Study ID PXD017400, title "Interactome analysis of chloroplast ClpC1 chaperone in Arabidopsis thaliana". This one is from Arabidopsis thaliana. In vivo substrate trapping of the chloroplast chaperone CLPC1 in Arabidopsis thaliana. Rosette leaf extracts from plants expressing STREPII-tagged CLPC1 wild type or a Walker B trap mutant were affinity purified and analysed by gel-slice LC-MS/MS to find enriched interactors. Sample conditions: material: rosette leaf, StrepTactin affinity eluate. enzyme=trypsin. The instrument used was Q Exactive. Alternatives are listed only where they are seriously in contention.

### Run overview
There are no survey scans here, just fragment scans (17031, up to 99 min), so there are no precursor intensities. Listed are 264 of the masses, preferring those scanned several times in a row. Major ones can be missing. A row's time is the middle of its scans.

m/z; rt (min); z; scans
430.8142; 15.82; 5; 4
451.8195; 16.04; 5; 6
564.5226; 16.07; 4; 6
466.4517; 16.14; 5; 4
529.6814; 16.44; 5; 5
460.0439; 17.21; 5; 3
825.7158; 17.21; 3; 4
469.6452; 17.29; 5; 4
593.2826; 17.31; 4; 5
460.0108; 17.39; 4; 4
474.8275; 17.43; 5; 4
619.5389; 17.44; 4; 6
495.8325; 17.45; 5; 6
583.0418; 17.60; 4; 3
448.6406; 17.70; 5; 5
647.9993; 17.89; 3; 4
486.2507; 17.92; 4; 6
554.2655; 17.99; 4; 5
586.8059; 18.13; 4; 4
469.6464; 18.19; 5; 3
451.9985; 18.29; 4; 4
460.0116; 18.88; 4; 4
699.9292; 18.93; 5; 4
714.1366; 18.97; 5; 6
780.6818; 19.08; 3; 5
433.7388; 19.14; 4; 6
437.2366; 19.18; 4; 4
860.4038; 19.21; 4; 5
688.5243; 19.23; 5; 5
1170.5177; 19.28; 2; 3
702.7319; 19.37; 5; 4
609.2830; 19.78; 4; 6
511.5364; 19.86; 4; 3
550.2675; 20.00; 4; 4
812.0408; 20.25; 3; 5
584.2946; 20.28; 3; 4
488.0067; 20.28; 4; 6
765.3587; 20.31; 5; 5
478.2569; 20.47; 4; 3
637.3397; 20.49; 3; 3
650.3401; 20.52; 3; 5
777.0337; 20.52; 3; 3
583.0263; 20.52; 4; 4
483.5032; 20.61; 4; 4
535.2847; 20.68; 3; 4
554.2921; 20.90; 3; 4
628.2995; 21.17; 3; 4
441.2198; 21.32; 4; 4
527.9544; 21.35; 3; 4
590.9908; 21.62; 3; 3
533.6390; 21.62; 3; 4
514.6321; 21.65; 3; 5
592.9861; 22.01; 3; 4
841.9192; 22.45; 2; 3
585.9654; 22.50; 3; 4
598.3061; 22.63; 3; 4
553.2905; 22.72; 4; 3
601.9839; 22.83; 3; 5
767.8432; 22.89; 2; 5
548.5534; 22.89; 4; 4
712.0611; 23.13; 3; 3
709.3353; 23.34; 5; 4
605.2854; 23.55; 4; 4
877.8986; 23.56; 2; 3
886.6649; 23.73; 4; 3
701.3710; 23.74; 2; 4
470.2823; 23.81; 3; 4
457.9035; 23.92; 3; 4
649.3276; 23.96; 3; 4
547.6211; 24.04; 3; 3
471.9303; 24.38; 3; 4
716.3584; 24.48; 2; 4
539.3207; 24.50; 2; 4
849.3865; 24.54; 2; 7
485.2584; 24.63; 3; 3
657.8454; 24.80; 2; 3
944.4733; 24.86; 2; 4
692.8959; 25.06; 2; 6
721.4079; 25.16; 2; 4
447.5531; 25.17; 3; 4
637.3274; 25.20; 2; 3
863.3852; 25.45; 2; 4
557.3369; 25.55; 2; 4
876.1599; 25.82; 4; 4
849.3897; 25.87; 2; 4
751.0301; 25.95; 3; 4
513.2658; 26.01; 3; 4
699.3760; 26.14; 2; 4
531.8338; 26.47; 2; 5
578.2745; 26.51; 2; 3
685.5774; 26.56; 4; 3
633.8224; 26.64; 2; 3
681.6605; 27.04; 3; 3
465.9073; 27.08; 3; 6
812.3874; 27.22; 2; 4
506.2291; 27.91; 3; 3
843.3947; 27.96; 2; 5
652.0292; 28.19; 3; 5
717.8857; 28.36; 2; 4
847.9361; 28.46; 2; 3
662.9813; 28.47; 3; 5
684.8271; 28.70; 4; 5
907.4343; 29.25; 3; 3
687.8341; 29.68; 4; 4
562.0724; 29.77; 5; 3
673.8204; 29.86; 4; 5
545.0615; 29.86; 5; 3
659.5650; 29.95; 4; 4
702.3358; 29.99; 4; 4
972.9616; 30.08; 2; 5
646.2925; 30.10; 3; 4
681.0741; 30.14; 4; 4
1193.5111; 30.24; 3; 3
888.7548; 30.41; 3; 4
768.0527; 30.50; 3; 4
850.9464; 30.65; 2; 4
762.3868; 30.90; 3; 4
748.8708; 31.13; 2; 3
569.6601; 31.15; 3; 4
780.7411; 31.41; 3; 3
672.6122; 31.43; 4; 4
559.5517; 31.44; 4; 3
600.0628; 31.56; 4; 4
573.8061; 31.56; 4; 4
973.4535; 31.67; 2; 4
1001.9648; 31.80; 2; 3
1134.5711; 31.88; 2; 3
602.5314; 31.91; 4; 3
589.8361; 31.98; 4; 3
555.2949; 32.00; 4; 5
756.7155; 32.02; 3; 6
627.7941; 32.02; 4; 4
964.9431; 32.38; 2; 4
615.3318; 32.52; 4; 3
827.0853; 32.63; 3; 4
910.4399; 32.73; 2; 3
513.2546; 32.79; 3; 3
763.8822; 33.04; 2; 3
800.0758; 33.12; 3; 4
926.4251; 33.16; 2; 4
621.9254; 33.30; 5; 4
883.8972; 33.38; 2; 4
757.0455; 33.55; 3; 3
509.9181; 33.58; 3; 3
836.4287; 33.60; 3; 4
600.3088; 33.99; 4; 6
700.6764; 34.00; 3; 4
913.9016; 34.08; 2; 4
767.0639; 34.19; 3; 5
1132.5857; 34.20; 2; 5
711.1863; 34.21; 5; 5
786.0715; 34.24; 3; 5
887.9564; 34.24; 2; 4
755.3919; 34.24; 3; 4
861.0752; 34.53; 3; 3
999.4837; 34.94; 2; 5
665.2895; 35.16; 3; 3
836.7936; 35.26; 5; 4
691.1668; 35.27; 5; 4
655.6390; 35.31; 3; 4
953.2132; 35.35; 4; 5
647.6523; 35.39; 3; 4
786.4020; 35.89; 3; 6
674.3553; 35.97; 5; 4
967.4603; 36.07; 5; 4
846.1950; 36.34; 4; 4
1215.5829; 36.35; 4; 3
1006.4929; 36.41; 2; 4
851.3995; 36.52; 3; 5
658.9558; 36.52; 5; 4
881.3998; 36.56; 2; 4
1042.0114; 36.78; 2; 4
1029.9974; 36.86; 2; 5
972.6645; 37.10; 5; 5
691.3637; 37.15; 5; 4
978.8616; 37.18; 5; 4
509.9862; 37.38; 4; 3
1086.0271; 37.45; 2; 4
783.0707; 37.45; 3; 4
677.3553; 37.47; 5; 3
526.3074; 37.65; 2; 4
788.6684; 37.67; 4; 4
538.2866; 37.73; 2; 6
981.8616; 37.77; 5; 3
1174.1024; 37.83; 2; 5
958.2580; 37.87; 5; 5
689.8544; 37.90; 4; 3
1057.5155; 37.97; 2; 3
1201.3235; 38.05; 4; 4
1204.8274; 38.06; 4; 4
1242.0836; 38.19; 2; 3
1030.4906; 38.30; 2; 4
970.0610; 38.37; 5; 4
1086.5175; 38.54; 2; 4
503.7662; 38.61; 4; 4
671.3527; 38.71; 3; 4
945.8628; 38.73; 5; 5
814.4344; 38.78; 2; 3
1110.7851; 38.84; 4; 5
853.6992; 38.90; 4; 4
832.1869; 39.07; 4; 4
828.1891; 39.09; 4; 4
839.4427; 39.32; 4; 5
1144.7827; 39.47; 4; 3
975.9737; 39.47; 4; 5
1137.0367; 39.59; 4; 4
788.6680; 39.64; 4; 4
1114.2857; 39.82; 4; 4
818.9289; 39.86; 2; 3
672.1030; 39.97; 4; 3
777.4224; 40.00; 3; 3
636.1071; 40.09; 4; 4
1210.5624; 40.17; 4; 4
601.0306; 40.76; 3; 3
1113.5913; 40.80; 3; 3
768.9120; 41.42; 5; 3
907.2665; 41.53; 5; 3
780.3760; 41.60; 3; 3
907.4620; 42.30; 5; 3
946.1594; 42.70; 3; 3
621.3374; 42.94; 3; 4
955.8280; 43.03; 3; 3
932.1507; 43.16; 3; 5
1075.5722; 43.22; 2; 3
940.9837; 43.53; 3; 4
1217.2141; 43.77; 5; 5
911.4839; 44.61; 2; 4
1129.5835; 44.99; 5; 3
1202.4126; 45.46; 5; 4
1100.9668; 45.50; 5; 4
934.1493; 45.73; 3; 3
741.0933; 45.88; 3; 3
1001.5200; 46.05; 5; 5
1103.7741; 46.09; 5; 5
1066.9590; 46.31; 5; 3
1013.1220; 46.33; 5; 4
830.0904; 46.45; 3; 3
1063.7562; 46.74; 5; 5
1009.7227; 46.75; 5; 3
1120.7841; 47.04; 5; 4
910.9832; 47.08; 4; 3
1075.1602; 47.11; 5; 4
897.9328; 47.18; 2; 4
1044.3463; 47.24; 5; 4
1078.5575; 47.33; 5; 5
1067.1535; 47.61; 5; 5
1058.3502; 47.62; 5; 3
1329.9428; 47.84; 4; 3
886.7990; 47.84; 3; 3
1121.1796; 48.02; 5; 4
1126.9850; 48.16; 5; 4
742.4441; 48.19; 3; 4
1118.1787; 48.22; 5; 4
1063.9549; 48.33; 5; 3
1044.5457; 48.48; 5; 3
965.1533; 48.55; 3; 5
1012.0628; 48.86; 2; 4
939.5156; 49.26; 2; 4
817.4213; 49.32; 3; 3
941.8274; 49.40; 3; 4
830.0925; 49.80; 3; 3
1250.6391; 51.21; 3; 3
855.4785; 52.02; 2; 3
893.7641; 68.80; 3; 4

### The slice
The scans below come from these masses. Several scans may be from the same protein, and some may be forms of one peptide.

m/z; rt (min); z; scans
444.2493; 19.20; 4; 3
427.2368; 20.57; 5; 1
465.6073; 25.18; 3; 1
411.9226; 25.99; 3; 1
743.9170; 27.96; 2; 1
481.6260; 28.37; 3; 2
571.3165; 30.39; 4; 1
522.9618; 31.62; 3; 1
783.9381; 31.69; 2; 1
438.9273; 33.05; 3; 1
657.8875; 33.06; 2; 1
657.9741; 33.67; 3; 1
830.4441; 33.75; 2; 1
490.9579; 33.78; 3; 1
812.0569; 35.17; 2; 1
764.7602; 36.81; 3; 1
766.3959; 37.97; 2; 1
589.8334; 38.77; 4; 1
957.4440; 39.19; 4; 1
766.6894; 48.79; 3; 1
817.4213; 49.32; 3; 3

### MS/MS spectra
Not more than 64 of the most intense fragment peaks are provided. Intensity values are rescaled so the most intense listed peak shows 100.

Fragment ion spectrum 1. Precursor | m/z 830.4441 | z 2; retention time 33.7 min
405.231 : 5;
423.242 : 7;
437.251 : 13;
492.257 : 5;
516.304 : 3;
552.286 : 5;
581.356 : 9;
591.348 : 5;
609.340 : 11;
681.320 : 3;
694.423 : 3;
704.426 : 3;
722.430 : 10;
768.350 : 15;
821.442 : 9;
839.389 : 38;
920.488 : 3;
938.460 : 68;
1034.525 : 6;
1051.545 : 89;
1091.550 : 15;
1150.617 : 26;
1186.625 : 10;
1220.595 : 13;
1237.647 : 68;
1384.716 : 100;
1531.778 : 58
ID: KFFSVIVASEDVYR
Confidence: 99%
Protein: 5-amino-6-(5-phospho-D-ribitylamino)uracil phosphatase, chloroplastic (PYRP2, Q9LDD5)
What each peak is: {"1384.716": "y12", "1051.545": "y9", "938.460": "y8", "1237.647": "y11", "1531.778": "y13", "839.389": "y7", "1150.617": "y10", "768.350": "y6", "437.251": "y3", "609.340": "b5", "722.430": "b6", "821.442": "precursor-H2O++", "423.242": "b3", "1034.525": "y9-NH3", "552.286": "y4", "492.257": "b4-H2O", "405.231": "b3-H2O", "704.426": "b6-H2O", "681.320": "y5"}

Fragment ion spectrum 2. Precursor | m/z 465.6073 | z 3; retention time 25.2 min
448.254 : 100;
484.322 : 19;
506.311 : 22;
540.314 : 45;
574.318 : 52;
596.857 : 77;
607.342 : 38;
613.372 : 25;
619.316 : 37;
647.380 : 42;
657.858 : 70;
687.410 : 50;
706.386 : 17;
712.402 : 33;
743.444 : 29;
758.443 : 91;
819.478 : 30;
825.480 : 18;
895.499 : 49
ID: TTLALHAIAEVQK
Confidence: 99%
Protein: DNA repair protein recA homolog 1, chloroplastic (RECA, Q39199)
What each peak is: {"448.254": "y8++", "758.443": "y7", "596.857": "y11++", "574.318": "y5", "687.410": "y6", "895.499": "y8", "540.314": "y10++", "647.380": "y12++"}

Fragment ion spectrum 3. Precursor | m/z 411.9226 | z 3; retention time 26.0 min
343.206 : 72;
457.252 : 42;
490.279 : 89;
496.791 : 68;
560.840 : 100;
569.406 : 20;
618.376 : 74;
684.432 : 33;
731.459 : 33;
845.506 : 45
ID: IKFNIKFPAR
Confidence: 99%
Protein: hypothetical protein (At4g28480, A0A178V4Q1)
What each peak is: {"560.840": "y9++", "490.279": "y4", "618.376": "y5", "343.206": "y3", "496.791": "y8++", "845.506": "y7", "731.459": "y6"}

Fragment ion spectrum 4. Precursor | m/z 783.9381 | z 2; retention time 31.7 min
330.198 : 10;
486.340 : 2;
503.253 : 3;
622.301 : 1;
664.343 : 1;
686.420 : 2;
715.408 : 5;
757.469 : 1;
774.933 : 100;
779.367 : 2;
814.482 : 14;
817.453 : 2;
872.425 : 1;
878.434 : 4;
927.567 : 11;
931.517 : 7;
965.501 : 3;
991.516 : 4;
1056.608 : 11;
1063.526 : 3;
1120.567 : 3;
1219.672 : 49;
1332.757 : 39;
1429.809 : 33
ID: HPIYELGAAELVVR
Confidence: 99%
Protein: 5-amino-6-(5-phospho-D-ribitylamino)uracil phosphatase, chloroplastic (PYRP2, Q9LDD5)
What each peak is: {"774.933": "precursor-H2O++", "1219.672": "y11", "1332.757": "y12", "1429.809": "y13", "814.482": "y8", "1056.608": "y10", "927.567": "y9", "715.408": "y13++", "1063.526": "b10-H2O", "503.253": "PIYE internal", "486.340": "y4", "686.420": "y6", "622.301": "b5-H2O"}

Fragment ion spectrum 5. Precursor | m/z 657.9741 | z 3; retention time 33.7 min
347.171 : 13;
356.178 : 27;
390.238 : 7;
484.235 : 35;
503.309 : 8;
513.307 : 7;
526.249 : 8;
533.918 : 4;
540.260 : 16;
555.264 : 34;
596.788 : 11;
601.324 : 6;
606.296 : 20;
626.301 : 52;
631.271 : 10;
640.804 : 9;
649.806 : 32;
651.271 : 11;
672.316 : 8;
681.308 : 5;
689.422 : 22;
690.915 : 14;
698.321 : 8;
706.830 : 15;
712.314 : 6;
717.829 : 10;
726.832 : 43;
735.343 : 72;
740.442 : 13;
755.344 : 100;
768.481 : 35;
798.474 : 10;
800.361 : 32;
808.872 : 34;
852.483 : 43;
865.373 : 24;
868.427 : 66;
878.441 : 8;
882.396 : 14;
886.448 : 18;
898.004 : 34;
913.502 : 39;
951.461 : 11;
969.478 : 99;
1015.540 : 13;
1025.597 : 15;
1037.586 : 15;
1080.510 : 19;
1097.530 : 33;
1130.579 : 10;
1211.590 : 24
ID: no reliable match

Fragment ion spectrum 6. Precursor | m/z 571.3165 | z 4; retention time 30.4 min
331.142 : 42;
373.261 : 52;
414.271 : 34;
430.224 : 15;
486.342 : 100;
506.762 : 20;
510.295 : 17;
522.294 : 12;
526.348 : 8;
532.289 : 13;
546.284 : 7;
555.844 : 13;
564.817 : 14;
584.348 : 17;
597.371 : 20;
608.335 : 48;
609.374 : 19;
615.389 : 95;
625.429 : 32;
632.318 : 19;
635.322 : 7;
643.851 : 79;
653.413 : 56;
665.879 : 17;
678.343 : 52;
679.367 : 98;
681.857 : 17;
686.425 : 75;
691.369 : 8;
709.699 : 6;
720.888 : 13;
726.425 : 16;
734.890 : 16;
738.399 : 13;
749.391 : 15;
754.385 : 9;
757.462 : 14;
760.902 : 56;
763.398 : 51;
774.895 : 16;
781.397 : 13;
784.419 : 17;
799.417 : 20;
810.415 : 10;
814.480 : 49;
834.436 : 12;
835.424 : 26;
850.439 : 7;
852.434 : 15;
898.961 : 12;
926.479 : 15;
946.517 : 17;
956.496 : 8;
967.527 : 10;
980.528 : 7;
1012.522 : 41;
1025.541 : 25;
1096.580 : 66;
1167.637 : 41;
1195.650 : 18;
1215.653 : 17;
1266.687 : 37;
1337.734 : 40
Against scan 4, this peptide measures about 715.38 Da heavier. Recurring here: that scan's y4, y6 and y8.
ID: C(+57.02)VAVASKHPIYELGAAELVVR
Confidence: 90%
Protein: 5-amino-6-(5-phospho-D-ribitylamino)uracil phosphatase, chloroplastic (PYRP2, Q9LDD5)
What each peak is: {"486.342": "y4", "615.389": "y5", "686.425": "y6", "373.261": "y3", "678.343": "b12++", "763.398": "b14++", "814.480": "y8", "331.142": "b3", "835.424": "b8-H2O", "597.371": "y5-H2O", "734.890": "b13++", "757.462": "y7", "532.289": "b10++", "834.436": "b16++", "898.961": "b17++", "754.385": "b14-H2O++"}

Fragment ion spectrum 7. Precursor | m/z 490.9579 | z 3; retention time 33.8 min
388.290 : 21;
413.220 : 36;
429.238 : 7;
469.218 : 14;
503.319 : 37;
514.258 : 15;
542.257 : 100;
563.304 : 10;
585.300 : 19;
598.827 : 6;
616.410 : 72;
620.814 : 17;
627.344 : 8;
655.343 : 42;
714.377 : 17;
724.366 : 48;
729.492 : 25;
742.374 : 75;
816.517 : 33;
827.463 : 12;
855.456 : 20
ID: (+27.99)-RLDELSIIDLKK
Confidence: 85%
Protein: 5-amino-6-(5-phospho-D-ribitylamino)uracil phosphatase, chloroplastic (PYRP2, Q9LDD5)
What each peak is: {"542.257": "b4", "742.374": "b6", "616.410": "y5", "724.366": "b6-H2O", "655.343": "b5", "503.319": "y4", "413.220": "b3", "816.517": "y7", "729.492": "y6", "388.290": "y3", "855.456": "b7", "714.377": "a6", "827.463": "a7", "627.344": "a5", "429.238": "SIID internal", "598.827": "b10++"}

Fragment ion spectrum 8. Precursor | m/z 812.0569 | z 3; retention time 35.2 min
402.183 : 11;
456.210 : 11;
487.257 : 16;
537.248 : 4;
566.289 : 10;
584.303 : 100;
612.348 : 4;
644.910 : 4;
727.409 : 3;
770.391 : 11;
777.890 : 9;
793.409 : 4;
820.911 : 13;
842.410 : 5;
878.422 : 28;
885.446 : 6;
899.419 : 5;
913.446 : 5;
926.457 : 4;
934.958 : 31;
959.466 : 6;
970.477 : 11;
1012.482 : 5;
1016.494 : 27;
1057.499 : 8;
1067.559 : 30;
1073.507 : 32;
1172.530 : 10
ID: TWNYLDSGADDKPSLWPPENK selected as M+1
Confidence: 90%
Protein: 5-amino-6-(5-phospho-D-ribitylamino)uracil phosphatase, chloroplastic (PYRP2, Q9LDD5)
What each peak is: {"584.303": "y5", "1073.507": "y19++", "934.958": "y17++", "1067.559": "y9", "878.422": "y16++", "1016.494": "y18++", "487.257": "y4", "820.911": "y15++", "402.183": "b3", "770.391": "y6", "456.210": "DDKP internal", "566.289": "y5-H2O", "926.457": "y17-NH3++"}

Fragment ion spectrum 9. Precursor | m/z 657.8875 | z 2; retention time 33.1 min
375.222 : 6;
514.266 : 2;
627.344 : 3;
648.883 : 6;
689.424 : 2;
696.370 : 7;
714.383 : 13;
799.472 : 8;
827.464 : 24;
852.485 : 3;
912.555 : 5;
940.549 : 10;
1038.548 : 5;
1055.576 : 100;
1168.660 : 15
ID: RLDELSIIDLK
Confidence: 99%
Protein: 5-amino-6-(5-phospho-D-ribitylamino)uracil phosphatase, chloroplastic (PYRP2, Q9LDD5)
What each peak is: {"1055.576": "b9", "827.464": "b7", "1168.660": "b10", "714.383": "b6", "940.549": "b8", "799.472": "a7", "696.370": "b6-H2O", "375.222": "y3", "648.883": "precursor-H2O++", "1038.548": "b9-NH3", "912.555": "y8-H2O", "627.344": "b5", "514.266": "b4"}

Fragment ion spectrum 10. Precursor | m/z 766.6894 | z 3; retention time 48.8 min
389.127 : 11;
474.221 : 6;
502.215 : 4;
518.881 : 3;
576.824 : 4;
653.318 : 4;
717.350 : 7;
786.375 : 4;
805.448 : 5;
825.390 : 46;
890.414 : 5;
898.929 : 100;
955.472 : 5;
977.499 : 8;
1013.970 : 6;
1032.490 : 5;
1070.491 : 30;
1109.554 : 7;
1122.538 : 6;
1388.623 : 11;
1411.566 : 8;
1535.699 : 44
ID: SADDIFSEFFGFTRPFGDSR
Confidence: 90%
Protein: a variant or close relative of hypothetical protein (At4g28480, A0A178V4Q1)
What each peak is: {"898.929": "y15++", "825.390": "y14++", "1070.491": "y18++", "389.127": "b4", "717.350": "y12++", "474.221": "a5", "1122.538": "y10-NH3", "955.472": "y16++", "890.414": "y15-NH3++", "502.215": "b5"}

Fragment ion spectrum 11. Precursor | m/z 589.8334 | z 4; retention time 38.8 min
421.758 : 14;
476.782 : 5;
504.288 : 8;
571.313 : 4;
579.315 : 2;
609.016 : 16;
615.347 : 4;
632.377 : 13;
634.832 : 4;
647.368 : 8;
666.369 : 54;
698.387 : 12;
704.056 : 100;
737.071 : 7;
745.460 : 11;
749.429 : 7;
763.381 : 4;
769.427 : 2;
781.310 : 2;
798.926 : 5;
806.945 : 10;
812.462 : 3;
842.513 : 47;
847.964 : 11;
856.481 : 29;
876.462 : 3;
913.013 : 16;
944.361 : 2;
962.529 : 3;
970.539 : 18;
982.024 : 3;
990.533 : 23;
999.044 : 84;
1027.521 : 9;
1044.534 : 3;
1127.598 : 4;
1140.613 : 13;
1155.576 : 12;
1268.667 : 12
ID: FVIGDIVDRLSGNQPLKESLR
Confidence: 99%
Protein: Protein EXECUTER 1, chloroplastic (EX1, Q93YW0)
What each peak is: {"704.056": "y19+++", "999.044": "y18++", "666.369": "y18+++", "842.513": "y7", "856.481": "y15++", "990.533": "y18-NH3++", "970.539": "y17++", "913.013": "y16++", "609.016": "y16+++", "421.758": "y7++", "632.377": "y5", "847.964": "y15-NH3++", "745.460": "y6", "806.945": "y14++", "647.368": "y17+++", "749.429": "y13++", "737.071": "y20+++", "476.782": "y8-H2O++", "571.313": "y10++", "615.347": "y5-NH3"}

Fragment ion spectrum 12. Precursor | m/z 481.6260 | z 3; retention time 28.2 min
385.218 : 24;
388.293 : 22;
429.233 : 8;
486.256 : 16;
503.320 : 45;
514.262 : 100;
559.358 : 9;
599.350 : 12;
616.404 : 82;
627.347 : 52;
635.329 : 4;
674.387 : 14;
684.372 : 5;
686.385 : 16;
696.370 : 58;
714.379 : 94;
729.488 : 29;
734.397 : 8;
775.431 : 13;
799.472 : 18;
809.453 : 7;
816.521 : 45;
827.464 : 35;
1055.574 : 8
Against scan 7, the neutral mass is about 28.00 Da lighter. The peaks in common include scan 7's y3, y4, y5, y6 and y7. Moved by the same mass: that scan's b3 to 385.218, b4 to 514.262, b5 to 627.347, b6 to 714.379, b7 to 827.464.
ID: RLDELSIIDLKK
Confidence: 99%
Protein: 5-amino-6-(5-phospho-D-ribitylamino)uracil phosphatase, chloroplastic (PYRP2, Q9LDD5)
What each peak is: {"514.262": "b4", "714.379": "b6", "616.404": "y5", "696.370": "b6-H2O", "627.347": "b5", "503.320": "y4", "816.521": "y7", "827.464": "b7", "729.488": "y6", "385.218": "b3", "388.293": "y3", "799.472": "a7", "686.385": "a6", "599.350": "a5", "1055.574": "b9", "429.233": "SIID internal", "809.453": "b7-H2O"}

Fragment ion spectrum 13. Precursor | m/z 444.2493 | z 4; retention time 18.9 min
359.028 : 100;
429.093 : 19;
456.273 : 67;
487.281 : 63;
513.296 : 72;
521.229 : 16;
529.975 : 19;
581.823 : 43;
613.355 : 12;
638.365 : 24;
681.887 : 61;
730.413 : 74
ID: ADKPSLHNPLLRQER
Confidence: 99%
Protein: 5-amino-6-(5-phospho-D-ribitylamino)uracil phosphatase, chloroplastic (PYRP2, Q9LDD5)
What each peak is: {"730.413": "y12++", "513.296": "y8++", "456.273": "y7++", "487.281": "y12+++", "681.887": "y11++", "581.823": "y9++", "638.365": "y10++", "529.975": "y13+++"}

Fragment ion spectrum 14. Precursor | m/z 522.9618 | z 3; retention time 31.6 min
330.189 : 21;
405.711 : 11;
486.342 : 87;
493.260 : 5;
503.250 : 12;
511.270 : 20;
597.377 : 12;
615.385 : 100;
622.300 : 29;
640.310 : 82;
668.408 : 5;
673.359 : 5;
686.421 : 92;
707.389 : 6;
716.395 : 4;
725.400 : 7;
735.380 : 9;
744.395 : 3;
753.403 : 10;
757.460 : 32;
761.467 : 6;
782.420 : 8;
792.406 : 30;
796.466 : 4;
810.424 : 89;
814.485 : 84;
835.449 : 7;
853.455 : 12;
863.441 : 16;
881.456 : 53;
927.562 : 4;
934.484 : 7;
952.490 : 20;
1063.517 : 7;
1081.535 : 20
Same neutral mass as scan 4, in a different charge state and at about the same time. Recurring here: that scan's y4, y6, y8 and y9.
ID: HPIYELGAAELVVR
Confidence: 99%
Protein: 5-amino-6-(5-phospho-D-ribitylamino)uracil phosphatase, chloroplastic (PYRP2, Q9LDD5)
What each peak is: {"615.385": "y5", "686.421": "y6", "810.424": "b7", "486.342": "y4", "814.485": "y8", "640.310": "b5", "881.456": "b8", "757.460": "y7", "792.406": "b7-H2O", "622.300": "b5-H2O", "330.189": "b3-H2O", "511.270": "b4", "952.490": "b9", "1081.535": "b10", "863.441": "b8-H2O", "597.377": "y5-H2O", "503.250": "PIYE internal", "853.455": "a8", "405.711": "b7++", "753.403": "b6", "735.380": "b6-H2O", "782.420": "a7", "725.400": "a6", "1063.517": "b10-H2O", "934.484": "b9-H2O", "673.359": "PIYELG internal", "493.260": "b4-H2O", "668.408": "y6-H2O", "927.562": "y9", "796.466": "y8-H2O"}

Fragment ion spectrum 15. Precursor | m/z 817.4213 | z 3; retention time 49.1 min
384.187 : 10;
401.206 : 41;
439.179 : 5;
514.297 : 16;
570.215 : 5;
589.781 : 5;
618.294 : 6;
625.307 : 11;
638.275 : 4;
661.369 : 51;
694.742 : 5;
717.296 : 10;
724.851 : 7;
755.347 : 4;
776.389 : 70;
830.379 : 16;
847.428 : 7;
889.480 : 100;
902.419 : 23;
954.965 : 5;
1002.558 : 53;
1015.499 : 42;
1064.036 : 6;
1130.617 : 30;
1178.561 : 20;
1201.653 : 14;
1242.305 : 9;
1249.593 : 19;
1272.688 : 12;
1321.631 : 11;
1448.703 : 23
ID: GKPDPEMFIYAAQLLDFIPER
Confidence: 99%
Protein: 5-amino-6-(5-phospho-D-ribitylamino)uracil phosphatase, chloroplastic (PYRP2, Q9LDD5)
What each peak is: {"889.480": "y7", "776.389": "y6", "1002.558": "y8", "661.369": "y5", "1015.499": "b9", "1130.617": "y9", "1448.703": "b13", "902.419": "b8", "1178.561": "b10", "1249.593": "b11", "514.297": "y4", "1201.653": "y10", "1272.688": "y11", "625.307": "b11++", "717.296": "PDPEMF internal", "384.187": "y3-NH3", "724.851": "b13++", "618.294": "PEMFI internal", "589.781": "b10++", "755.347": "b7"}

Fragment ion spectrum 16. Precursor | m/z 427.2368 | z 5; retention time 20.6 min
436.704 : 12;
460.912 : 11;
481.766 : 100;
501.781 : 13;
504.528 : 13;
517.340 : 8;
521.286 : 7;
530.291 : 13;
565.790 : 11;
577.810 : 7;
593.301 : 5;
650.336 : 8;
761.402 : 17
ID: ALQHLRENPALQDEIEKK
Confidence: 90%
Protein: DNA repair protein recA homolog 1, chloroplastic (RECA, Q39199)
What each peak is: {"481.766": "b8++", "761.402": "y6", "501.781": "y8++", "530.291": "b9++", "517.340": "y4", "521.286": "b9-H2O++"}

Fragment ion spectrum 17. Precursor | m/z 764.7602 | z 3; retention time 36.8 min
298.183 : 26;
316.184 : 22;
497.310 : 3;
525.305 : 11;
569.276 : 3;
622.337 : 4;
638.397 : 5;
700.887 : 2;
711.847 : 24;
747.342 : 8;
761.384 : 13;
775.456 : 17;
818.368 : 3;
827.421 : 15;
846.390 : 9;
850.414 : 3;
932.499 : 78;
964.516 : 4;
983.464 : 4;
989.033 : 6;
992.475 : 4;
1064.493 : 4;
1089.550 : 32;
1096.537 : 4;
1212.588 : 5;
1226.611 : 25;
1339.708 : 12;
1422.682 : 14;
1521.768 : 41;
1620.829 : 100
ID: TLTIPITNVIHPEYEEVVPK
Confidence: 90%
Protein: hypothetical protein (At4g28480, A0A178V4Q1)
What each peak is: {"932.499": "y16++", "1089.550": "y9", "1226.611": "y10", "316.184": "b3", "827.421": "y14++", "1339.708": "y11", "525.305": "PITNV internal", "989.033": "y17++", "992.475": "y8"}

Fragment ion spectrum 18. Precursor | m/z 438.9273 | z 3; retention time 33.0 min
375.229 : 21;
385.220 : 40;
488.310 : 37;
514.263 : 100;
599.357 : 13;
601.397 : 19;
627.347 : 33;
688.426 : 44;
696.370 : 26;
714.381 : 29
Same neutral mass as scan 9, at another charge and at about the same time. The peaks in common include scan 9's b4, b5, b6 and y3.
ID: RLDELSIIDLK
Confidence: 99%
Protein: 5-amino-6-(5-phospho-D-ribitylamino)uracil phosphatase, chloroplastic (PYRP2, Q9LDD5)
What each peak is: {"514.263": "b4", "688.426": "y6", "385.220": "b3", "488.310": "y4", "627.347": "b5", "714.381": "b6", "696.370": "b6-H2O", "375.229": "y3", "601.397": "y5", "599.357": "a5"}

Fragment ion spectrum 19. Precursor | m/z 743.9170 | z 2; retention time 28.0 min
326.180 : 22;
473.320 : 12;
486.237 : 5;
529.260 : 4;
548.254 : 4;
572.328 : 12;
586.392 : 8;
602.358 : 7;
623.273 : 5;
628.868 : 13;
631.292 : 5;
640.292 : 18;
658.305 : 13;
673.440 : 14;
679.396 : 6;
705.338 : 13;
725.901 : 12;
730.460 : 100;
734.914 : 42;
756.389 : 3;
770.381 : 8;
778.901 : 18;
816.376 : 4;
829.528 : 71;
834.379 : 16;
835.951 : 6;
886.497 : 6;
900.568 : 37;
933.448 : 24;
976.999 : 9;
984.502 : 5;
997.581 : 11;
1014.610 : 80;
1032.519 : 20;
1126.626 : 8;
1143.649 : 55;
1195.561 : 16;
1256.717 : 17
ID: ETLENAVGSIGIRK
Confidence: 99%
Protein: 5-amino-6-(5-phospho-D-ribitylamino)uracil phosphatase, chloroplastic (PYRP2, Q9LDD5)
What each peak is: {"730.460": "y7", "1014.610": "y10", "829.528": "y8", "1143.649": "y11", "734.914": "precursor-H2O++", "900.568": "y9", "640.292": "b6-H2O", "1256.717": "y12", "673.440": "y6", "658.305": "b6", "628.868": "y12++", "572.328": "y11++", "473.320": "y4", "997.581": "y10-NH3", "1126.626": "y11-NH3", "679.396": "y13++"}

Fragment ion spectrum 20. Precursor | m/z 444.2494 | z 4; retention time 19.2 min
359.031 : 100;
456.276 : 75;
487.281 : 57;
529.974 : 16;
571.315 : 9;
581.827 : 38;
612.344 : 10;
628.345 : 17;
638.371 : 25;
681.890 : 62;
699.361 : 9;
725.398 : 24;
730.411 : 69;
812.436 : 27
Same precursor as scan 13 and at about the same time. The peaks in common include scan 13's y7++, y9++, y10++, y11++, y12++, y12+++ and y13+++.
ID: ADKPSLHNPLLRQER
Confidence: 90%
Protein: 5-amino-6-(5-phospho-D-ribitylamino)uracil phosphatase, chloroplastic (PYRP2, Q9LDD5)
What each peak is: {"456.276": "y7++", "730.411": "y12++", "681.890": "y11++", "487.281": "y12+++", "581.827": "y9++", "638.371": "y10++", "529.974": "y13+++", "612.344": "b6"}

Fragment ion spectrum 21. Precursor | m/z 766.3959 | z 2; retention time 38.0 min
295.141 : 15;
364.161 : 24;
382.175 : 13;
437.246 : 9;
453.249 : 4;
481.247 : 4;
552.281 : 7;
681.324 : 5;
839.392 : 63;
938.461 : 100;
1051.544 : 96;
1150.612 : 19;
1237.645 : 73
Compared with scan 1, this peptide measures about 128.10 Da lighter. Shared peaks include that scan's y3, y4, y5, y7, y8, y9, y10 and y11. Shifted by that mass: scan 1's b3 to 295.141 (b2 here), b5 to 481.247 (b4 here).
ID: FFSVIVASEDVYR
Confidence: 99%
Protein: 5-amino-6-(5-phospho-D-ribitylamino)uracil phosphatase, chloroplastic (PYRP2, Q9LDD5)
What each peak is: {"938.461": "y8", "1051.544": "y9", "1237.645": "y11", "839.392": "y7", "364.161": "b3-H2O", "1150.612": "y10", "295.141": "b2", "382.175": "b3", "437.246": "y3", "552.281": "y4", "681.324": "y5", "481.247": "b4", "453.249": "a4"}

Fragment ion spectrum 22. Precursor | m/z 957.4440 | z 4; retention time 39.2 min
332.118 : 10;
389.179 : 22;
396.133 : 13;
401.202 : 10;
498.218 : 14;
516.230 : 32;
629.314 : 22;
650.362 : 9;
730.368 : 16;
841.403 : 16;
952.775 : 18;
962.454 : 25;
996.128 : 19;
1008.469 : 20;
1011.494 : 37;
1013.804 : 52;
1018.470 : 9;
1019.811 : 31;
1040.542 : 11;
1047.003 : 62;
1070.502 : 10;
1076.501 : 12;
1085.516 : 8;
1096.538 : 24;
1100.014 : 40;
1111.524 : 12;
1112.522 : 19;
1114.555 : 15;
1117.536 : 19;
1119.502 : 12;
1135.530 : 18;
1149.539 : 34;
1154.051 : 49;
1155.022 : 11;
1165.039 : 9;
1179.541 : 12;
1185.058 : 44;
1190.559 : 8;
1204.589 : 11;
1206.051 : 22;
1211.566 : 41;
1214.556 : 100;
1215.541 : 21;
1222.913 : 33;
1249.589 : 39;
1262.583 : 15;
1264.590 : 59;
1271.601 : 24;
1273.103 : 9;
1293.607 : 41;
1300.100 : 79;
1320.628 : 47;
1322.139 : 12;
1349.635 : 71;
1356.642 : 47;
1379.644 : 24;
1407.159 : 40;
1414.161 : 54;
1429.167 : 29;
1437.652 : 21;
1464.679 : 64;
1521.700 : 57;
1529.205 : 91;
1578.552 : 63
ID: none found

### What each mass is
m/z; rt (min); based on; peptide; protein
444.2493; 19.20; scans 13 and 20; ADKPSLHNPLLRQER; PYRP2
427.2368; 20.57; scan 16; ALQHLRENPALQDEIEKK; RECA
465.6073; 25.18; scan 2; TTLALHAIAEVQK; RECA
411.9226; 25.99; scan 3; IKFNIKFPAR; hypothetical protein (A0A178V4Q1)
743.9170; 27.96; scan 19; ETLENAVGSIGIRK; PYRP2
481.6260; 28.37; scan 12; RLDELSIIDLKK; PYRP2
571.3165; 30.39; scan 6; C(+57.02)VAVASKHPIYELGAAELVVR; PYRP2
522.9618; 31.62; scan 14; HPIYELGAAELVVR; PYRP2
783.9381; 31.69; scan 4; HPIYELGAAELVVR; PYRP2
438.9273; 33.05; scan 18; RLDELSIIDLK; PYRP2
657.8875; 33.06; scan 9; RLDELSIIDLK; PYRP2
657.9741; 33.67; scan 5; not assigned; -
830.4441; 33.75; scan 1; KFFSVIVASEDVYR; PYRP2
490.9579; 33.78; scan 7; (+27.99)-RLDELSIIDLKK; PYRP2
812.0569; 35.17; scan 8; TWNYLDSGADDKPSLWPPENK selected as M+1; PYRP2
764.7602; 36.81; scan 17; TLTIPITNVIHPEYEEVVPK; hypothetical protein (A0A178V4Q1)
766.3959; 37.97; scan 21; FFSVIVASEDVYR; PYRP2
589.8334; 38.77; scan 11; FVIGDIVDRLSGNQPLKESLR; EX1
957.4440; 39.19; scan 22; not assigned; -
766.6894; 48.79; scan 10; SADDIFSEFFGFTRPFGDSR; a variant or close relative of hypothetical protein (A0A178V4Q1)
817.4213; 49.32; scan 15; GKPDPEMFIYAAQLLDFIPER; PYRP2

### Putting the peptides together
- Scans 1, 4, 6, 7, 8, 9, 12, 13, 14, 15, 18, 19, 20 and 21: 10 peptides of 5-amino-6-(5-phospho-D-ribitylamino)uracil phosphatase, chloroplastic (PYRP2, Q9LDD5). These scans cover residues 87-122, 240-287 and 308-340 of its 373 residues.
- Scans 2 and 16: 2 peptides of DNA repair protein recA homolog 1, chloroplastic (RECA, Q39199). These scans cover residues 149-161 and 383-400 of its 439 residues.
- Scans 3, 10 and 17: 3 peptides of hypothetical protein (At4g28480, A0A178V4Q1) or of its close relatives.